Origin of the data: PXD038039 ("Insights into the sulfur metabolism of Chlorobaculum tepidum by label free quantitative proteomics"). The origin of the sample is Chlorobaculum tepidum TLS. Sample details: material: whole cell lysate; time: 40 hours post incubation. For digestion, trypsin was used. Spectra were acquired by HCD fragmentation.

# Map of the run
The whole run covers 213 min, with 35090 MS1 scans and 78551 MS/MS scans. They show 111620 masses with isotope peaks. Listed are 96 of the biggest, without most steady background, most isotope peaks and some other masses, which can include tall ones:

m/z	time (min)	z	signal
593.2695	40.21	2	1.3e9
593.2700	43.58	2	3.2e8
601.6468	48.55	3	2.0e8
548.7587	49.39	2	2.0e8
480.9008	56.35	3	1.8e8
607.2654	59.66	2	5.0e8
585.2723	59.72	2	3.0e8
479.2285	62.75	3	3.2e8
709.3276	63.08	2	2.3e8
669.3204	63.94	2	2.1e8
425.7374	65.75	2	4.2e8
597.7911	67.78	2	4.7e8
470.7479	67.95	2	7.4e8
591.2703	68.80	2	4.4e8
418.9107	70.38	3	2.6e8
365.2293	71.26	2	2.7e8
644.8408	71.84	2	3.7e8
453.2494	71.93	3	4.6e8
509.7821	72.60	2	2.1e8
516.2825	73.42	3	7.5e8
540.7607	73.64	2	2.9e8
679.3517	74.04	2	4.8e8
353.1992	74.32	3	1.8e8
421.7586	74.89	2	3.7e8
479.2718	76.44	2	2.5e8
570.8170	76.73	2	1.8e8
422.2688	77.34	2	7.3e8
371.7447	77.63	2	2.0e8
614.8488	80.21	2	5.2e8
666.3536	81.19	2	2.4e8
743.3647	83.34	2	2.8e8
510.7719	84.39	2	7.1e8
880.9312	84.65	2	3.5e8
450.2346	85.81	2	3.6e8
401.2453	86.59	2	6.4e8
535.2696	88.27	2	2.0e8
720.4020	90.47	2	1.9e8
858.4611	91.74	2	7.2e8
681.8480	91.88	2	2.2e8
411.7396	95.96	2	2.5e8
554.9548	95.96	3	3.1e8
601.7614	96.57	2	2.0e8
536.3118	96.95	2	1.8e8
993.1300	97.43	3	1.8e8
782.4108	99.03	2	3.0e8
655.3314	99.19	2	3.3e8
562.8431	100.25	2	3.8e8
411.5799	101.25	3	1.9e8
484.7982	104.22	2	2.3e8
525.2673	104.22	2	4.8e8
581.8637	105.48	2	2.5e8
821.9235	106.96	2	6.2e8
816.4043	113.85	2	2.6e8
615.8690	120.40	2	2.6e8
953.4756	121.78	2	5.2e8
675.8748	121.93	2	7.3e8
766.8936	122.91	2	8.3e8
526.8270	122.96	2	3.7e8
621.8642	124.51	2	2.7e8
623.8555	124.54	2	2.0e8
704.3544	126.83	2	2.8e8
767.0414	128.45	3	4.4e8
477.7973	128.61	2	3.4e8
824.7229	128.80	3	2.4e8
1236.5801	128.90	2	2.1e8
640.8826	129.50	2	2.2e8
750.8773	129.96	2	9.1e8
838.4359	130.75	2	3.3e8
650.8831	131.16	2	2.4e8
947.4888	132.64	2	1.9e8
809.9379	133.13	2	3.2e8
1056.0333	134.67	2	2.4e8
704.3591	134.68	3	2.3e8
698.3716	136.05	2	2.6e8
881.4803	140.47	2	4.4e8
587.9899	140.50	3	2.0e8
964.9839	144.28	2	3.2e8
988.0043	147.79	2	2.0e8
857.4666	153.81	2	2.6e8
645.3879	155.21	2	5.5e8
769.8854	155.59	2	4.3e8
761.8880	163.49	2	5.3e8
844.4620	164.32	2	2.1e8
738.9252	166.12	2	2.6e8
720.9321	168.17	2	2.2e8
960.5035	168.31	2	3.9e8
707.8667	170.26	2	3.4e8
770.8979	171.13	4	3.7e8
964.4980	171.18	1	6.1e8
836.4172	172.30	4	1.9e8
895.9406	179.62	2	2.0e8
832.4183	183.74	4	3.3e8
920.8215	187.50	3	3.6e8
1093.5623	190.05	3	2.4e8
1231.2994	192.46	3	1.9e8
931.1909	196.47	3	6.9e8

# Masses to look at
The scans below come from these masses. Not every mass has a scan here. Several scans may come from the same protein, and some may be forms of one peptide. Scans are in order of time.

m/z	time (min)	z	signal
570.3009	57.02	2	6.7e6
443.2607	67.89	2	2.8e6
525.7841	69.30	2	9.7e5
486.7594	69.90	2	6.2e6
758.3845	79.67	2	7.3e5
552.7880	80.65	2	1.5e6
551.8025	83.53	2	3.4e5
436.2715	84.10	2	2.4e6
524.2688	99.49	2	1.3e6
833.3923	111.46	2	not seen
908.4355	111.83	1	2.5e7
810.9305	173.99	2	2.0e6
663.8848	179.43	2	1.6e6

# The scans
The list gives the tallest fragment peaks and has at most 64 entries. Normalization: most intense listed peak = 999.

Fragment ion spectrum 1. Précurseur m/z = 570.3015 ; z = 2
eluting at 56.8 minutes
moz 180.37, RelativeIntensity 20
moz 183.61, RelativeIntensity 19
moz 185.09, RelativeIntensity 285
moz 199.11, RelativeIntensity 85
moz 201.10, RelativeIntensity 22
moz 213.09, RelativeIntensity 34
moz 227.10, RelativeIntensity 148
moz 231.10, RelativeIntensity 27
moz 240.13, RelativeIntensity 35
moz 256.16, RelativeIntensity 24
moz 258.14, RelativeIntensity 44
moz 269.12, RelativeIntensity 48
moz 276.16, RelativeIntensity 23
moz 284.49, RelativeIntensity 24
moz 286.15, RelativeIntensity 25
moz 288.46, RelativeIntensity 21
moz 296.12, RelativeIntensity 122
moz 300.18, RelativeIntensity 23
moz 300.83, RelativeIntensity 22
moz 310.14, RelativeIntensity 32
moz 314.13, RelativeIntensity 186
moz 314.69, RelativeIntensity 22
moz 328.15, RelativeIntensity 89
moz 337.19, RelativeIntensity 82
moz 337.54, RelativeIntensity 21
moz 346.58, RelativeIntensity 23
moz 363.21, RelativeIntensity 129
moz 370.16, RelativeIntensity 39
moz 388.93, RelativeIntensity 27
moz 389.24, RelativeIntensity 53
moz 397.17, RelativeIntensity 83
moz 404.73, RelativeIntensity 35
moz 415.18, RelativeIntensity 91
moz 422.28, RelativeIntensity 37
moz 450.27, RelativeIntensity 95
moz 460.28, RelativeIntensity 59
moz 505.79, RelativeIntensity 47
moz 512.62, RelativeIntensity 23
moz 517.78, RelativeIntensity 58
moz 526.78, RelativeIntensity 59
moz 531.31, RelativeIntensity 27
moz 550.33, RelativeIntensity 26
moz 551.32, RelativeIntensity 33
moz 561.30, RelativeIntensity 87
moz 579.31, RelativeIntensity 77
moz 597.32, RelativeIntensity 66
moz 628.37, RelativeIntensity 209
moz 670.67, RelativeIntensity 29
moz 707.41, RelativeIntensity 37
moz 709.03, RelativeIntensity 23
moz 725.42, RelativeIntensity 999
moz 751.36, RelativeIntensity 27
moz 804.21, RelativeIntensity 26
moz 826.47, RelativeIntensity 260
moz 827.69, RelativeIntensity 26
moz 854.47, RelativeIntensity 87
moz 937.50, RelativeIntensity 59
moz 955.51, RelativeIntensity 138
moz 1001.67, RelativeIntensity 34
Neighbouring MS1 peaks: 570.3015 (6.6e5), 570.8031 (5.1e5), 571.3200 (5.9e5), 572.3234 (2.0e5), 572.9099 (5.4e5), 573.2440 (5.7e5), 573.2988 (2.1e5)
What each peak is: 185.09 (b2) | 199.11 (internal-TP) | 213.09 (internal-ET-H2O) | 227.10 (internal-PE) | 231.10 (internal-ET) | 240.13 (internal-PAA) | 258.14 (y2-H2O) | 276.16 (y2) | 296.12 (b3-H2O) | 310.14 (internal-PET-H2O) | 314.13 (b3) | 314.69 (y6^2+) | 328.15 (internal-PET) | 337.19 (internal-PPAA) | 363.21 (y7^2+) | 389.24 (y3) | 397.17 (b4-H2O) | 404.73 (y8-H2O^2+) | 415.18 (b4) | 450.27 (internal-PPAAI) | 460.28 (y4) | 517.78 (y10-H2O^2+) | 526.78 (y10^2+) | 531.31 (y5) | 579.31 (internal-PPAAIE) | 628.37 (y6) | 707.41 (y7-H2O) | 725.42 (y7) | 751.36 (b8) | 826.47 (y8) | 937.50 (y9-H2O) | 955.51 (y9)
Sequence: SPETPPAAIEK
Match probability: 0.99
Protein: TonB C-terminal domain-containing protein (CT0635, Q8KEQ1)

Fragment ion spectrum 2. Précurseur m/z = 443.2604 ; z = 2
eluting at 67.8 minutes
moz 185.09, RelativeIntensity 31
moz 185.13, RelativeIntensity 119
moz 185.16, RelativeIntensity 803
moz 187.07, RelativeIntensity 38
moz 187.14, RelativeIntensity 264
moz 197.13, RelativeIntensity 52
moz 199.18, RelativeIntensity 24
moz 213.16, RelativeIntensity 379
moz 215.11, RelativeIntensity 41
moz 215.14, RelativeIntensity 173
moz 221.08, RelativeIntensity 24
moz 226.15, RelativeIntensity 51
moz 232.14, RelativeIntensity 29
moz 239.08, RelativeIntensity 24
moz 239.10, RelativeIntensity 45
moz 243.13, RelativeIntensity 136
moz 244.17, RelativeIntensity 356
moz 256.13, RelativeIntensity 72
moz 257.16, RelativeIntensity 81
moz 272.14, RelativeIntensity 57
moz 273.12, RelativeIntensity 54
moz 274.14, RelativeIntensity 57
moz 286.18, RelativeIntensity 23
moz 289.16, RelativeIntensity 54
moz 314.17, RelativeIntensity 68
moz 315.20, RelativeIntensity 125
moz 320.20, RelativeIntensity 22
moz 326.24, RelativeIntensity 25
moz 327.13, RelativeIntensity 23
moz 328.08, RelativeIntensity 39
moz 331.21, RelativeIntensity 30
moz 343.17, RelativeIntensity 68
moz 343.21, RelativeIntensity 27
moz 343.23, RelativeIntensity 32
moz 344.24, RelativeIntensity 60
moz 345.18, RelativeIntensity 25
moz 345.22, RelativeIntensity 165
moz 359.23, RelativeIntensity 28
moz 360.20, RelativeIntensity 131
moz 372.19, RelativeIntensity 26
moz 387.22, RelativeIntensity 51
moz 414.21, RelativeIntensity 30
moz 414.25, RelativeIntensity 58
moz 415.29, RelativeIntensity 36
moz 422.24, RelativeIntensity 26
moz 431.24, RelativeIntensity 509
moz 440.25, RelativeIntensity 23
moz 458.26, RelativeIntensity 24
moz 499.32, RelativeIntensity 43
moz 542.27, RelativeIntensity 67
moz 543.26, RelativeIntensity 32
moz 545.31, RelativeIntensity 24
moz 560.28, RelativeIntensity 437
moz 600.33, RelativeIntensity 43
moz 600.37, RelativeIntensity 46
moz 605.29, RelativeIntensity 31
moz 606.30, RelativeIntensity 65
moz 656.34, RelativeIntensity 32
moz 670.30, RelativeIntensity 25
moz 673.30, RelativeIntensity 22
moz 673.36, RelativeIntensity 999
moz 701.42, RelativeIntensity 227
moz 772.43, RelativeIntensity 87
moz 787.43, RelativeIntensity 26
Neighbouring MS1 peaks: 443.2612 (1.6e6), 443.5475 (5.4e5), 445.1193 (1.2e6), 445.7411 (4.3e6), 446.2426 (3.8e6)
What each peak is: 185.16 (a2) | 213.16 (b2) | 215.11 (y2-NH3) | 215.14 (internal-LE-CO) | 232.14 (y2) | 243.13 (internal-LE) | 272.14 (y3-NH3) | 289.16 (y3) | 314.17 (internal-LEA) | 326.24 (b3) | 343.17 (y4-NH3) | 360.20 (y4) | 414.21 (y5-NH3) | 431.24 (y5) | 542.27 (y6-H2O) | 560.28 (y6) | 656.34 (y7-NH3) | 673.36 (y7) | 772.43 (y8)
Sequence: LVLEAAGGR
Match probability: 0.99
Protein: Iron-sulfur cluster-binding protein (CT2146, Q8KAL0)
Another precursor seems to contribute: AITTAIAPK, charge 2, m/z 443.27; its peaks: 185.13 (b2) | 244.17 (y2) | 286.18 (b3) | 315.20 (y3) | 387.22 (b4) | 458.26 (b5) | 499.32 (y5) | 600.37 (y6) | 701.42 (y7)

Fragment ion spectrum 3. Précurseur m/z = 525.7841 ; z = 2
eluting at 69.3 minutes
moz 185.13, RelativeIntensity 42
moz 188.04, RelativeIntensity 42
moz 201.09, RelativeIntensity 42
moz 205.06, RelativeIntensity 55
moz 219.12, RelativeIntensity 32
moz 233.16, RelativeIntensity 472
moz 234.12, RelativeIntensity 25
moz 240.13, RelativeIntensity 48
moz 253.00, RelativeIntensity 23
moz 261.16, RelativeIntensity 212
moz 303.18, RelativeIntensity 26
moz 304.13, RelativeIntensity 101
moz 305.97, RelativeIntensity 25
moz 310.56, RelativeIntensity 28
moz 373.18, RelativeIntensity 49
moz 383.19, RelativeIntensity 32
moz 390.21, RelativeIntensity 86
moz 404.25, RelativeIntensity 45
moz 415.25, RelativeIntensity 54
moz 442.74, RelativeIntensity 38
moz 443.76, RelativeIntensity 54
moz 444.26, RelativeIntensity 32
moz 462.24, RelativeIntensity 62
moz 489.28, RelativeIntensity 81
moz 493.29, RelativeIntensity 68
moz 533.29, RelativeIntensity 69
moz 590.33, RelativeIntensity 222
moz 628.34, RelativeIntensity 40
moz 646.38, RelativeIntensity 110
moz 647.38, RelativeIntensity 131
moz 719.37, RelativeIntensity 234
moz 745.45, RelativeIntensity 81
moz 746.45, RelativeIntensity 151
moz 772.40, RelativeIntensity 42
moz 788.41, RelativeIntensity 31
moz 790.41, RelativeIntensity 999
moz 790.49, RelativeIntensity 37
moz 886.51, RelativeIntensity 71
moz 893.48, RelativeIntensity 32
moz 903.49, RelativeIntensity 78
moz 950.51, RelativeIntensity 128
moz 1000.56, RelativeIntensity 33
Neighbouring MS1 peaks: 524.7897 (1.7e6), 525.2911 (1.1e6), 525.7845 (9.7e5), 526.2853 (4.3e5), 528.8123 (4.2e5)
What each peak is: 185.13 (internal-LA) | 201.09 (internal-AE) | 233.16 (a2) | 261.16 (b2) | 303.18 (y2) | 373.18 (y3-NH3) | 390.21 (y3) | 489.28 (y4) | 590.33 (y5) | 719.37 (y6) | 772.40 (y7-H2O) | 790.41 (y7) | 903.49 (y8)
Sequence: FLAETVSQR
Match probability: 0.99
Protein: Iron-sulfur cluster-binding protein (CT2146, Q8KAL0)
Another precursor seems to contribute: VGM(+15.99)VLEGTVK, charge 2, m/z 524.79; its peaks: 304.13 (b3) | 404.25 (y4) | 533.29 (y5) | 646.38 (y6) | 745.45 (y7)

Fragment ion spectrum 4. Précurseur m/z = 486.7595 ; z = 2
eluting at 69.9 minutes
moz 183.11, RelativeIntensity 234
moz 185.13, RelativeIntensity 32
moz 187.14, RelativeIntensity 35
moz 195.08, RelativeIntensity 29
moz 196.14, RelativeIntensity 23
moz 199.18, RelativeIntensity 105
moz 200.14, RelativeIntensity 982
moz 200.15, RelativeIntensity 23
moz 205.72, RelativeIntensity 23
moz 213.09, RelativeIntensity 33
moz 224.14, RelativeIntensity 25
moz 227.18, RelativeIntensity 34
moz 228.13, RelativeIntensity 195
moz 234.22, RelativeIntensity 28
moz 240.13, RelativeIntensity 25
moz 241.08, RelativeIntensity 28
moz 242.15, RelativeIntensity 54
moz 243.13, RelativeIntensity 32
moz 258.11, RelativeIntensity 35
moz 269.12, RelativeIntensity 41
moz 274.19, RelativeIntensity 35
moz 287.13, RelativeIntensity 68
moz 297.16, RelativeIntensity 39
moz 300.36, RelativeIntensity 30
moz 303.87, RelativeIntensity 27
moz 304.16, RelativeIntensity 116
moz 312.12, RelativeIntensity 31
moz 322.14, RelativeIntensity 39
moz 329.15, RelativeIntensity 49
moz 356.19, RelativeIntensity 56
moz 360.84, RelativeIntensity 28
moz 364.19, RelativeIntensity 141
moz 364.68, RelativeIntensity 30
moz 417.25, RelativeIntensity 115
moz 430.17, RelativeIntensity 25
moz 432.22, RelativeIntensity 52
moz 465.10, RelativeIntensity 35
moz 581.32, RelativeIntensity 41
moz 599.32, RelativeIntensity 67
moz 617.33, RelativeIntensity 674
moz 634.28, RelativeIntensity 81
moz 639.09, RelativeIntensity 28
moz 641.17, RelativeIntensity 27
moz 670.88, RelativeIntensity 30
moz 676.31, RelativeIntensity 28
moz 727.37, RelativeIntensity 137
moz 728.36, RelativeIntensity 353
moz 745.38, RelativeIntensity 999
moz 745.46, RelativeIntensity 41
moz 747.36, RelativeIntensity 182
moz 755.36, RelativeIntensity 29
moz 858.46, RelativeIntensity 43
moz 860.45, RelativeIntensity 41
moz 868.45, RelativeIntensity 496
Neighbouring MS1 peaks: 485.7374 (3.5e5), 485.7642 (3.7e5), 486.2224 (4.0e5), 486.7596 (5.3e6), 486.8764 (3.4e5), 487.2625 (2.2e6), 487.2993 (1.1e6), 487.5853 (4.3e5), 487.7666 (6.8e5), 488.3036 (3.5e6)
What each peak is: 185.13 (internal-AL) | 200.14 (a2) | 228.13 (b2) | 242.15 (internal-LQ) | 243.13 (internal-LE) | 258.11 (internal-QE) | 287.13 (y2-NH3) | 304.16 (y2) | 329.15 (internal-QEA) | 356.19 (b3) | 364.19 (y6-H2O^2+) | 364.68 (y6-NH3^2+) | 417.25 (y3) | 599.32 (y5-H2O) | 617.33 (y5) | 727.37 (y6-H2O) | 728.36 (y6-NH3) | 745.38 (y6) | 858.46 (y7)
Sequence: NLQEALER
Match probability: 0.99
Protein: TonB C-terminal domain-containing protein (CT0635, Q8KEQ1)

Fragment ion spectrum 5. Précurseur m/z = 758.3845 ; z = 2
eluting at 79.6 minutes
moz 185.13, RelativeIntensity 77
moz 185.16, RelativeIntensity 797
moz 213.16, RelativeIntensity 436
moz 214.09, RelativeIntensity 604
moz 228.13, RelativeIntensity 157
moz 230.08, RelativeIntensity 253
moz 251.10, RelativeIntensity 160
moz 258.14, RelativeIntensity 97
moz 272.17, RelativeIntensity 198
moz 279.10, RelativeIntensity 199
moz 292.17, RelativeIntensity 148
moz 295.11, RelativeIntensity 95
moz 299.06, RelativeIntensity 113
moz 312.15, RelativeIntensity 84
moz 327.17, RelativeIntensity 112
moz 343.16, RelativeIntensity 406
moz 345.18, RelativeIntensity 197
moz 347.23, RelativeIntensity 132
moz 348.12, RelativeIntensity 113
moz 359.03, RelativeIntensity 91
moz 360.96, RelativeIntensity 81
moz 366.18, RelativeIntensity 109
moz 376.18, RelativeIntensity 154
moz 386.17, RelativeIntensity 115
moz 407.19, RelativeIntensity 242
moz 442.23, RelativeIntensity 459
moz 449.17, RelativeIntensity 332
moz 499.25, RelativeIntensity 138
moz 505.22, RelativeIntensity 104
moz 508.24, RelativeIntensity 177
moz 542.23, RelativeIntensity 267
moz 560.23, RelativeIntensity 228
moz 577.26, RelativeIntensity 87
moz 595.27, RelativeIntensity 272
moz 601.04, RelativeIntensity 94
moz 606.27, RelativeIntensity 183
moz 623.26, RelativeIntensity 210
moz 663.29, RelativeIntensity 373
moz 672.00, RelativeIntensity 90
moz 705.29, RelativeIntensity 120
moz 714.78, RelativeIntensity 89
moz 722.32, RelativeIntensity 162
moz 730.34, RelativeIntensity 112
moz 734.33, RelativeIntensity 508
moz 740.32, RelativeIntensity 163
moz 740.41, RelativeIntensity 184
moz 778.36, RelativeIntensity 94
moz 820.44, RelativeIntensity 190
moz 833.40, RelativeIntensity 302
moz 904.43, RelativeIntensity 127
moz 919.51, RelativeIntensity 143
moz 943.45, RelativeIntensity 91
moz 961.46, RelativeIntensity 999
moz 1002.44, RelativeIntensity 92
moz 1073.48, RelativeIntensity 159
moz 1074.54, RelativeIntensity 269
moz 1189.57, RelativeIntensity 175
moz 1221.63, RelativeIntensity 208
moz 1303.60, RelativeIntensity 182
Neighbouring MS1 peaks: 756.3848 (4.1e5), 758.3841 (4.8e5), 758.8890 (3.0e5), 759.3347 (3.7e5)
What each peak is: 185.16 (a2) | 213.16 (b2) | 228.13 (internal-IN) | 230.08 (internal-ND) | 343.16 (internal-IND) | 376.18 (y3) | 442.23 (b4) | 505.22 (y4) | 606.27 (y5) | 663.29 (y6) | 734.33 (y7) | 833.40 (y8) | 904.43 (y9) | 943.45 (y10-H2O) | 961.46 (y10) | 1074.54 (y11) | 1189.57 (y12) | 1303.60 (y13)
Sequence: VINDIGAVAGTENDK
Match probability: 0.99
Protein: Iron-sulfur cluster-binding protein (CT2146, Q8KAL0)

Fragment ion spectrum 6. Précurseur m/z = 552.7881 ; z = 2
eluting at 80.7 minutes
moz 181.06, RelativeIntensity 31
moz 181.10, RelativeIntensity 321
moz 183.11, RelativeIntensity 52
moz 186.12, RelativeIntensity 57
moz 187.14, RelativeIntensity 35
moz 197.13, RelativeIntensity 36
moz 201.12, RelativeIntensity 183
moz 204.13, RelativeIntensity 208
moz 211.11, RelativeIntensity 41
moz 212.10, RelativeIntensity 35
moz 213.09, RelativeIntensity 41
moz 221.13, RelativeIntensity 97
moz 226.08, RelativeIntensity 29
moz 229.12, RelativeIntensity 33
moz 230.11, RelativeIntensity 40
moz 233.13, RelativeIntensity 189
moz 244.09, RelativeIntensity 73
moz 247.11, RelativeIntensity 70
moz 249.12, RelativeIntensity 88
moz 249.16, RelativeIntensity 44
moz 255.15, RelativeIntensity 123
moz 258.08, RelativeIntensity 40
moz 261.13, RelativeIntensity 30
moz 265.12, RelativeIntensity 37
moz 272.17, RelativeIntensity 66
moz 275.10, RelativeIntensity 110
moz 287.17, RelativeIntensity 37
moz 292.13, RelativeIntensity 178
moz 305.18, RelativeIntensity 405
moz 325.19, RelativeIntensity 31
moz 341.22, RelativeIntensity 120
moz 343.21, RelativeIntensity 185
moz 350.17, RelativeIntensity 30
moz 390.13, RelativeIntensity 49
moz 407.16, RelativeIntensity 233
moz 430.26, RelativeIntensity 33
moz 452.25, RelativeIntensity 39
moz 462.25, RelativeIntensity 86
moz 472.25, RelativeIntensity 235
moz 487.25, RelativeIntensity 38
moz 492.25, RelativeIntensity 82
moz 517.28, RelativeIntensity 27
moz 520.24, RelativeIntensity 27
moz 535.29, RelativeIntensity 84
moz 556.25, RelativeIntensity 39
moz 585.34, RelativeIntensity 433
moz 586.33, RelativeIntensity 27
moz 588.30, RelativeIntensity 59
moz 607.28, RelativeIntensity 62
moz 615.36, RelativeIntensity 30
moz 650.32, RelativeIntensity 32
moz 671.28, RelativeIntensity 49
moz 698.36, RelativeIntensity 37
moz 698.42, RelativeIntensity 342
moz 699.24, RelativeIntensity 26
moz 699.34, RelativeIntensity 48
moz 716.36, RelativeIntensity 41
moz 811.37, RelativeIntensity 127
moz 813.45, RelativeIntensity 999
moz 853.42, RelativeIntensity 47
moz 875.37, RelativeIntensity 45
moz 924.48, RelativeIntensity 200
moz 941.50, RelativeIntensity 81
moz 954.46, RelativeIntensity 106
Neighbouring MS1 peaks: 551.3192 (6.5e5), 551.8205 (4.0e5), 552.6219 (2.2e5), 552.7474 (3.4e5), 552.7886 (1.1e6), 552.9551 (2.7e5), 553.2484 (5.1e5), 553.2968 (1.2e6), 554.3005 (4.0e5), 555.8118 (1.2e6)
What each peak is: 201.12 (internal-DI-CO) | 229.12 (internal-DI) | 244.09 (internal-QD) | 255.15 (y2-NH3) | 272.17 (y2) | 275.10 (b2-NH3) | 292.13 (b2) | 343.21 (y3) | 390.13 (b3-NH3) | 407.16 (b3) | 462.25 (y8-H2O^2+) | 472.25 (y4) | 520.24 (b4) | 585.34 (y5) | 698.42 (y6) | 813.45 (y7) | 924.48 (y8-NH3) | 941.50 (y8)
Sequence: YQDIIEAPR
Match probability: 0.99
Protein: Iron-sulfur cluster-binding protein (CT2146, Q8KAL0)
Another precursor seems to contribute: M(+15.99)LGATLVTHQTGPEGK, charge 3, m/z 552.62; its peaks: 204.13 (y2) | 261.13 (b2) | 487.25 (y5) | 588.30 (y6) | 716.36 (y7) | 853.42 (y8) | 954.46 (y9)

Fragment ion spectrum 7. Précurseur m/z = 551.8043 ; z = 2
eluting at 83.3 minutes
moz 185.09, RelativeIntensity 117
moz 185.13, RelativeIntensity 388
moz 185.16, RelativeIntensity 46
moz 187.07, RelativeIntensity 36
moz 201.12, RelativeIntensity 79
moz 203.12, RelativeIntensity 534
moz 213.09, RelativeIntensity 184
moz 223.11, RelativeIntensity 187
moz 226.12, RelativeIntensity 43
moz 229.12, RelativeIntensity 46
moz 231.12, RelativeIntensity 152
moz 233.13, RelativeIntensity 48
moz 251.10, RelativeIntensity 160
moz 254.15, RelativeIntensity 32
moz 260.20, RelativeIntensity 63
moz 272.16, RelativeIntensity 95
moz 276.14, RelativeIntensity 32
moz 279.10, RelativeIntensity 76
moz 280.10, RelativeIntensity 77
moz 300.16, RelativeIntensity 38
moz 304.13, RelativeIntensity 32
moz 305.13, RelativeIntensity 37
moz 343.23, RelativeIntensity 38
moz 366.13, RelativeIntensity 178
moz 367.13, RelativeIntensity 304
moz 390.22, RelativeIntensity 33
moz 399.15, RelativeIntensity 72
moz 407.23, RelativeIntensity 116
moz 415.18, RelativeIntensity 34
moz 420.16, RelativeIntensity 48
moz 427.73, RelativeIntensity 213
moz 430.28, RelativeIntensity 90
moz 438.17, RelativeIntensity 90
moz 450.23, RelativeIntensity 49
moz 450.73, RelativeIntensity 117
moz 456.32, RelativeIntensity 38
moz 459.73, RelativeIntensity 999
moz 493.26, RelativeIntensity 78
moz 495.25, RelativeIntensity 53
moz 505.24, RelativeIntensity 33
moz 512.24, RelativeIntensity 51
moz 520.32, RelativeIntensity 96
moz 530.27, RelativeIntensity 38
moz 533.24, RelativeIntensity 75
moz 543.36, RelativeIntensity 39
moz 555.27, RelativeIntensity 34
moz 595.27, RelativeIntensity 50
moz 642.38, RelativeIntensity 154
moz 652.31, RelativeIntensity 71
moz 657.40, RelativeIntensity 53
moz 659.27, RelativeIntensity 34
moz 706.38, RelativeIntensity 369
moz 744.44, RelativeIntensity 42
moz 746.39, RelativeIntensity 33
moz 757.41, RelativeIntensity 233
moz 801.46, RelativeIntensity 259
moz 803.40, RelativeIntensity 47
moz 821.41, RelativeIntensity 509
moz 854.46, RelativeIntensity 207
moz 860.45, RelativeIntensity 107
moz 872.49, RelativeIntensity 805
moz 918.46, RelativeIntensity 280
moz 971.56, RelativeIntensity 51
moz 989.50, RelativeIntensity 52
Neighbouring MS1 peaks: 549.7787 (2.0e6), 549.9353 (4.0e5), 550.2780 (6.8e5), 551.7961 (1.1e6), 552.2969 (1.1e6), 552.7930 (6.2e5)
What each peak is: 203.12 (a2) | 231.12 (b2) | 430.28 (y4) | 543.36 (y5) | 657.40 (y6) | 744.44 (y7) | 801.46 (y8) | 872.49 (y9) | 971.56 (y10)
Sequence: MVAGSNIAAIR
Match probability: 0.99
Protein: Iron-sulfur cluster-binding protein (CT2146, Q8KAL0)

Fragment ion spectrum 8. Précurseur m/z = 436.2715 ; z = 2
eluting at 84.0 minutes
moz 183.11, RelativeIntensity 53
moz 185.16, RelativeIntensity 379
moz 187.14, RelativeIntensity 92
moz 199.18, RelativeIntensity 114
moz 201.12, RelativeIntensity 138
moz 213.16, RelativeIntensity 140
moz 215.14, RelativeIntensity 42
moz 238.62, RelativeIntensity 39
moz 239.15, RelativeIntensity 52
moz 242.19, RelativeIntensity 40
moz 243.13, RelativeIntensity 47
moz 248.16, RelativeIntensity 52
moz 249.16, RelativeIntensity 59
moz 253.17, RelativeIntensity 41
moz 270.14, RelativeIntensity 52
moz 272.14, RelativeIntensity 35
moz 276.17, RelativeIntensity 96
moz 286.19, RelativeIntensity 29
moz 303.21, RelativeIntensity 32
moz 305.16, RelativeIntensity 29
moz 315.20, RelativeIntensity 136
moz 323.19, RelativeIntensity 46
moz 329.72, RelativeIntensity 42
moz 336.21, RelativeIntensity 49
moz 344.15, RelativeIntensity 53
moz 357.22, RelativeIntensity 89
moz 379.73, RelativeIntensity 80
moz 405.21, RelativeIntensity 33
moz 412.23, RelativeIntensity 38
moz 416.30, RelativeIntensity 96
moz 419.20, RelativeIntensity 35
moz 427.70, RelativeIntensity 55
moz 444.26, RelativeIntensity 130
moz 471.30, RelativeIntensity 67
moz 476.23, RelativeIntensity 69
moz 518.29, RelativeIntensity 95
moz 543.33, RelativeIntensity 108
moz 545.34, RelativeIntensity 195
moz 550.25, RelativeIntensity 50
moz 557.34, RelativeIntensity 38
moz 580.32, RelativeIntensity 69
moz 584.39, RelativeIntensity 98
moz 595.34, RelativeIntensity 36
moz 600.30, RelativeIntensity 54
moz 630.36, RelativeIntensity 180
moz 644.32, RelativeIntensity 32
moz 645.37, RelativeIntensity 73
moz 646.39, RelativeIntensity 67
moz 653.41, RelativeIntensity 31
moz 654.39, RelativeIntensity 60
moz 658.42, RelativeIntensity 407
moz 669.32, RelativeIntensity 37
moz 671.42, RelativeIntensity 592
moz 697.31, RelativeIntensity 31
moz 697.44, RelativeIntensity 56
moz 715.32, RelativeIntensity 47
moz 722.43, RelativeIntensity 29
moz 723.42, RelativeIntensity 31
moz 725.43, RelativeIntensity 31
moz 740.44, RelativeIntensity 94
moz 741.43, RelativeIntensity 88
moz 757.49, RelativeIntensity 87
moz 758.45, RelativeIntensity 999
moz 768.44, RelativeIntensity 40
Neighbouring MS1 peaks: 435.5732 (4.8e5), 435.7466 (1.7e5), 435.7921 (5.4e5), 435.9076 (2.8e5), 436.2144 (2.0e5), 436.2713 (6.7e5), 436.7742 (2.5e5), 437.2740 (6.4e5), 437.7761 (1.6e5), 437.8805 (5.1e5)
What each peak is: 185.16 (a2) | 213.16 (b2) | 242.19 (a3) | 379.73 (y7^2+) | 416.30 (y3) | 697.44 (a7) | 725.43 (b7) | 740.44 (y7-H2O) | 741.43 (y7-NH3) | 758.45 (y7)
Sequence: LVGEGRLK
Match probability: 0.85
Also possible: none of these (0.15)
Protein: Iron-sulfur cluster-binding protein (CT2146, Q8KAL0)

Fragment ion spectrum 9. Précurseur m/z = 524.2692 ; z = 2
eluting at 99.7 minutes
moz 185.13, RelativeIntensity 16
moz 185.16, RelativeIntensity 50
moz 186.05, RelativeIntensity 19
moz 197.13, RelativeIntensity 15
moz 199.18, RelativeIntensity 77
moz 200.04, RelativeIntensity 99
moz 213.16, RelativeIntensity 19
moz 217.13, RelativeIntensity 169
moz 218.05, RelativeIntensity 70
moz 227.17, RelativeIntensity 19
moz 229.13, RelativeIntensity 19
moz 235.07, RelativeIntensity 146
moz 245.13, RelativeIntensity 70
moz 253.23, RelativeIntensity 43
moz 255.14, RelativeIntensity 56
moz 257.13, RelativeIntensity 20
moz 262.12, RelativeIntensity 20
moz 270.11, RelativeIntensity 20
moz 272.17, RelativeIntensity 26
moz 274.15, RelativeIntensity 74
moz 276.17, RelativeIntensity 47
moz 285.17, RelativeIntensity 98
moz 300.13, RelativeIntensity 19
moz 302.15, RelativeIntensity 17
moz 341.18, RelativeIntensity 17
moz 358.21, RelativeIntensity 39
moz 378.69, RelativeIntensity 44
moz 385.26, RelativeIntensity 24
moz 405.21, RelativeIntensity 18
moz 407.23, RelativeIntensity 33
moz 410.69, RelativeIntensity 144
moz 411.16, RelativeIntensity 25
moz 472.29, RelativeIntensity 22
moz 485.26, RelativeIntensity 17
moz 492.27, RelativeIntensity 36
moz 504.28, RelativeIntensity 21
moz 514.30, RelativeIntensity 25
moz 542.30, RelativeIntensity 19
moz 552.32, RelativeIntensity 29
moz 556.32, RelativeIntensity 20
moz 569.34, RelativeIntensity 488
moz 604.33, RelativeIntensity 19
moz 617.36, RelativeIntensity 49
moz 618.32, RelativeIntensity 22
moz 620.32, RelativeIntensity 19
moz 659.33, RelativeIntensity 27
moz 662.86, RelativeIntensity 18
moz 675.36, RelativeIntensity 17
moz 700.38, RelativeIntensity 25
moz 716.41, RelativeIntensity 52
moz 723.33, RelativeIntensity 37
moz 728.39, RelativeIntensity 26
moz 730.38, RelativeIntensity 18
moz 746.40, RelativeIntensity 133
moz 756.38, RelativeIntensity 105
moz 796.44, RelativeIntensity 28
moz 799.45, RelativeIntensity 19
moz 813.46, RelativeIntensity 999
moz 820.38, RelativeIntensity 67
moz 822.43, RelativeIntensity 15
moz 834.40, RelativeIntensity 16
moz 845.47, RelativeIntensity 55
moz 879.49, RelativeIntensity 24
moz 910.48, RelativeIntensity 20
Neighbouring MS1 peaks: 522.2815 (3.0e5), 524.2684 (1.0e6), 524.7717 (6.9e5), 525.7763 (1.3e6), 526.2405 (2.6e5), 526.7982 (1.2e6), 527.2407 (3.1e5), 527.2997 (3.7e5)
What each peak is: 217.13 (internal-PF-CO) | 235.07 (b2) | 245.13 (internal-PF) | 255.14 (y2-NH3) | 272.17 (y2) | 276.17 (y5-H2O^2+) | 285.17 (y5^2+) | 385.26 (y3) | 407.23 (y7^2+) | 472.29 (y4) | 492.27 (parent-CH4SO^2+) | 542.30 (internal-PFPSL) | 552.32 (y5-NH3) | 569.34 (y5) | 716.41 (y6) | 796.44 (y7-NH3) | 813.46 (y7)
Sequence: SM(+15.99)PFPSLPR
Match probability: 0.99
Protein: TonB C-terminal domain-containing protein (CT0635, Q8KEQ1)

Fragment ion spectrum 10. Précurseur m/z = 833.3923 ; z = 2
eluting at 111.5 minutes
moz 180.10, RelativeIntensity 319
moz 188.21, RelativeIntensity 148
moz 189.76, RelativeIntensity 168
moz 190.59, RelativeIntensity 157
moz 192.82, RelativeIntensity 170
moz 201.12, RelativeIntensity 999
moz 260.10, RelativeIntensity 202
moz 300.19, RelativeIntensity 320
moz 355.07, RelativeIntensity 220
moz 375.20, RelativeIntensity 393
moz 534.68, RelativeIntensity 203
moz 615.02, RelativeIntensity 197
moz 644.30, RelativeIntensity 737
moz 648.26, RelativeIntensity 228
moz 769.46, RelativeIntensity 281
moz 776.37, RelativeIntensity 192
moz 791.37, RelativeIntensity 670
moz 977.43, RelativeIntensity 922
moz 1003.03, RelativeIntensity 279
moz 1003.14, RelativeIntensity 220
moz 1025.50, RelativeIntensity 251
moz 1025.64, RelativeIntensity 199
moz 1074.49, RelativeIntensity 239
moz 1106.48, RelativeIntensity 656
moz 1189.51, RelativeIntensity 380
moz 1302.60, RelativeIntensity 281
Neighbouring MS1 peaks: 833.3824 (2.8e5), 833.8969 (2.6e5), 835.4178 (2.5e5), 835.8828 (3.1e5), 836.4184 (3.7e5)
What each peak is: 201.12 (b2) | 300.19 (b3) | 375.20 (y3) | 644.30 (y6) | 791.37 (y7) | 977.43 (y9) | 1106.48 (y10) | 1189.51 (y11-CH4SO) | 1302.60 (y12-CH4SO)
Sequence: SLVLM(+15.99)EGEFPGDEAR
Match probability: 0.99
Protein: Iron-sulfur cluster-binding protein (CT2146, Q8KAL0)

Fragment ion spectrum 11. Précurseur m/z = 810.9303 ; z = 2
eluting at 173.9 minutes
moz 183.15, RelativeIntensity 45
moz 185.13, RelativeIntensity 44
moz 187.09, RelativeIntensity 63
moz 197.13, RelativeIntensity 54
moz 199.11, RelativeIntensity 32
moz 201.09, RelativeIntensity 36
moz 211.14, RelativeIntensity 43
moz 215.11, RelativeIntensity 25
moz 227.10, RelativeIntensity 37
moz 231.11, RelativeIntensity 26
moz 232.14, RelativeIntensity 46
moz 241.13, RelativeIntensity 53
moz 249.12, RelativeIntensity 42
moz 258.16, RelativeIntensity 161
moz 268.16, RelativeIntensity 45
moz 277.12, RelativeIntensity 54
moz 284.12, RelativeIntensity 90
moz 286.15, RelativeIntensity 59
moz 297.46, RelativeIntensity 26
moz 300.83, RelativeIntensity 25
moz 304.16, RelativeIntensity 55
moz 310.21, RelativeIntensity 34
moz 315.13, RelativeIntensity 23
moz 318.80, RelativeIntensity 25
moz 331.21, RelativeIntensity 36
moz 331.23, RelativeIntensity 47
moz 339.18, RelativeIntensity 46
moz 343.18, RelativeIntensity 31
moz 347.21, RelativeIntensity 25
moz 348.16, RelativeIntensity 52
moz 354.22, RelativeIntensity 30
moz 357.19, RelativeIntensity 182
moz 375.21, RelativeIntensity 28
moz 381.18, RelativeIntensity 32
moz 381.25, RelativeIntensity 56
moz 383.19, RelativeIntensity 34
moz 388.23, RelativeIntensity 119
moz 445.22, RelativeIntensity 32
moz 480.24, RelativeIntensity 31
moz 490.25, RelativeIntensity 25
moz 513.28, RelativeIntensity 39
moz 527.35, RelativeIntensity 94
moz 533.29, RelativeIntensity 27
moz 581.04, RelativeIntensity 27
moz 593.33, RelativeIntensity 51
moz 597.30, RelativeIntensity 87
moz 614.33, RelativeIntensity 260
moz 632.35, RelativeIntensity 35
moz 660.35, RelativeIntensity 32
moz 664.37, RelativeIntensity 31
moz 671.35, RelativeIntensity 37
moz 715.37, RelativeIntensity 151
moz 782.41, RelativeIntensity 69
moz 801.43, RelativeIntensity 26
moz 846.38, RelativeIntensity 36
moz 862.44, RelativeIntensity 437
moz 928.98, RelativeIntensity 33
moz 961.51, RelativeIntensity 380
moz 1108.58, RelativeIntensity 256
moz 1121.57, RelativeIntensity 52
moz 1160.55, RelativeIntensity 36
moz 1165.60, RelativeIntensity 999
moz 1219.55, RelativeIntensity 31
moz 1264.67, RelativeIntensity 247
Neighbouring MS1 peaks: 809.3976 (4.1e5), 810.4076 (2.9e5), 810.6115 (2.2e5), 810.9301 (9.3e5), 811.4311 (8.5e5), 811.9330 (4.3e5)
What each peak is: 199.11 (internal-TP) | 215.11 (y2-NH3) | 227.10 (internal-PE) | 231.11 (internal-FT-H2O) | 232.14 (y2) | 249.12 (internal-FT) | 258.16 (internal-WV-CO) | 284.12 (internal-PEG) | 286.15 (internal-WV) | 304.16 (internal-VGF) | 331.21 (y3) | 339.18 (b3-H2O) | 343.18 (internal-WVG) | 357.19 (b3) | 383.19 (internal-PEGV) | 388.23 (y4) | 490.25 (internal-WVGF) | 513.28 (b5) | 597.30 (y6-NH3) | 614.33 (y6) | 632.35 (a6) | 660.35 (b6) | 715.37 (y7) | 782.41 (y14^2+) | 862.44 (y8) | 961.51 (y9) | 1108.58 (y10) | 1165.60 (y11) | 1264.67 (y12)
Sequence: GIWVGFVFTPEGVGR
Match probability: 0.99
Protein: TonB C-terminal domain-containing protein (CT0635, Q8KEQ1)

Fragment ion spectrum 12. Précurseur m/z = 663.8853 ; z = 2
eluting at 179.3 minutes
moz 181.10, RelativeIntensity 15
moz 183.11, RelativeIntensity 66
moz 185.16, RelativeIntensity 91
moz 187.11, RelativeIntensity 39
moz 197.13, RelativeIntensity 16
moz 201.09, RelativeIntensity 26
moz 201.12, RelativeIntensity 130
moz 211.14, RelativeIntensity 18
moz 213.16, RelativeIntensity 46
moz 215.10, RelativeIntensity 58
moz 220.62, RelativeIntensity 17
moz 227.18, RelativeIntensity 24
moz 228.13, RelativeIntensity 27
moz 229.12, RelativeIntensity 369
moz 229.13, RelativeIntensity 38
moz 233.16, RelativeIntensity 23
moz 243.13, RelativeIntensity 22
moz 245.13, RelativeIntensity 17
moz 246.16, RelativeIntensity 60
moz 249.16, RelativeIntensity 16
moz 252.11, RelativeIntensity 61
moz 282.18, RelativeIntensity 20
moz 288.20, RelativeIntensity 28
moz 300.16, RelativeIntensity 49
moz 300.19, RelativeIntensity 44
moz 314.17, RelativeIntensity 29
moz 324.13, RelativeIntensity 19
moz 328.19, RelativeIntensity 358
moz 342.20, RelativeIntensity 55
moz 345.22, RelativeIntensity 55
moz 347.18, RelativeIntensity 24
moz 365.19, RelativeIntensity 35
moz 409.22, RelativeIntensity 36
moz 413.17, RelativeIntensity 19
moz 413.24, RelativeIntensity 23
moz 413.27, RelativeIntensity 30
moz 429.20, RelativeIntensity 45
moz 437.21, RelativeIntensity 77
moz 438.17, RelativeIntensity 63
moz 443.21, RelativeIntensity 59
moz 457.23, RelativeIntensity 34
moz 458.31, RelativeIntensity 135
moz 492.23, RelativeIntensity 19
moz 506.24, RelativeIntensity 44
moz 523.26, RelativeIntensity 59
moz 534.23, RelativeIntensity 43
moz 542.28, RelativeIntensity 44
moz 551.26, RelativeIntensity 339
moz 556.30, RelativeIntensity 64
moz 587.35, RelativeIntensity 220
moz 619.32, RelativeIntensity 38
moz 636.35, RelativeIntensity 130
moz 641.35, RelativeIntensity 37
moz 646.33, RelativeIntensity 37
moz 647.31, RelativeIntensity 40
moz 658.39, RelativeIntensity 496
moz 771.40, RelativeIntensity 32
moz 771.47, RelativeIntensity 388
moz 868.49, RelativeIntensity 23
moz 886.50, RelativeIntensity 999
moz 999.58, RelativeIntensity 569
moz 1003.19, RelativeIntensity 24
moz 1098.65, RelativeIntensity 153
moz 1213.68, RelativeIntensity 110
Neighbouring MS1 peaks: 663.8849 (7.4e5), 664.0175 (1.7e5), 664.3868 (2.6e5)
What each peak is: 185.16 (internal-VL-CO) | 187.11 (internal-DV-CO) | 201.09 (internal-AE) | 201.12 (a2) | 213.16 (internal-VL) | 215.10 (internal-DV) | 229.12 (b2) | 229.13 (y2-NH3) | 243.13 (internal-EI) | 246.16 (y2) | 300.16 (internal-DLA) | 300.19 (a3) | 314.17 (internal-LAE) | 328.19 (b3) | 342.20 (internal-LDL) | 345.22 (y3) | 413.24 (internal-LDLA) | 429.20 (internal-DLAE) | 443.21 (internal-DVLD) | 458.31 (y4) | 556.30 (b5) | 587.35 (y5) | 658.39 (y6) | 771.47 (y7) | 868.49 (y8-H2O) | 886.50 (y8) | 999.58 (y9) | 1098.65 (y10) | 1213.68 (y11)
Sequence: LDVLDLAEIVAR
Match probability: 0.99
Protein: Iron-sulfur cluster-binding protein (CT2146, Q8KAL0)

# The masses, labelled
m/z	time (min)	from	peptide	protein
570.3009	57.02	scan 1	SPETPPAAIEK	TonB C-terminal domain-containing protein (Q8KEQ1)
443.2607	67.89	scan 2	LVLEAAGGR	Iron-sulfur cluster-binding protein (Q8KAL0)
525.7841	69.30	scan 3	FLAETVSQR	Iron-sulfur cluster-binding protein (Q8KAL0)
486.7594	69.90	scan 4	NLQEALER	TonB C-terminal domain-containing protein (Q8KEQ1)
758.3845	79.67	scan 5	VINDIGAVAGTENDK	Iron-sulfur cluster-binding protein (Q8KAL0)
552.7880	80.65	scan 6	YQDIIEAPR	Iron-sulfur cluster-binding protein (Q8KAL0)
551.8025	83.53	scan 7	MVAGSNIAAIR	Iron-sulfur cluster-binding protein (Q8KAL0)
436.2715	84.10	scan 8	LVGEGRLK	Iron-sulfur cluster-binding protein (Q8KAL0)
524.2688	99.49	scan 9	SM(+15.99)PFPSLPR	TonB C-terminal domain-containing protein (Q8KEQ1)
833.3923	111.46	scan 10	SLVLM(+15.99)EGEFPGDEAR	Iron-sulfur cluster-binding protein (Q8KAL0)
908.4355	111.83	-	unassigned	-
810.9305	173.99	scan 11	GIWVGFVFTPEGVGR	TonB C-terminal domain-containing protein (Q8KEQ1)
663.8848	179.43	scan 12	LDVLDLAEIVAR	Iron-sulfur cluster-binding protein (Q8KAL0)

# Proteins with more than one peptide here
- Scans 1, 4, 9 and 11: 4 peptides of TonB C-terminal domain-containing protein (CT0635, Q8KEQ1). These scans cover residues 68-78, 179-186, 314-322 and 328-342 of its 342 residues.
- Scans 2, 3, 5, 6, 7, 8, 10 and 12: 8 peptides of Iron-sulfur cluster-binding protein (CT2146, Q8KAL0). These scans cover residues 60-68, 316-330, 370-384, 481-491, 532-539, 558-575 and 646-657 of its 662 residues.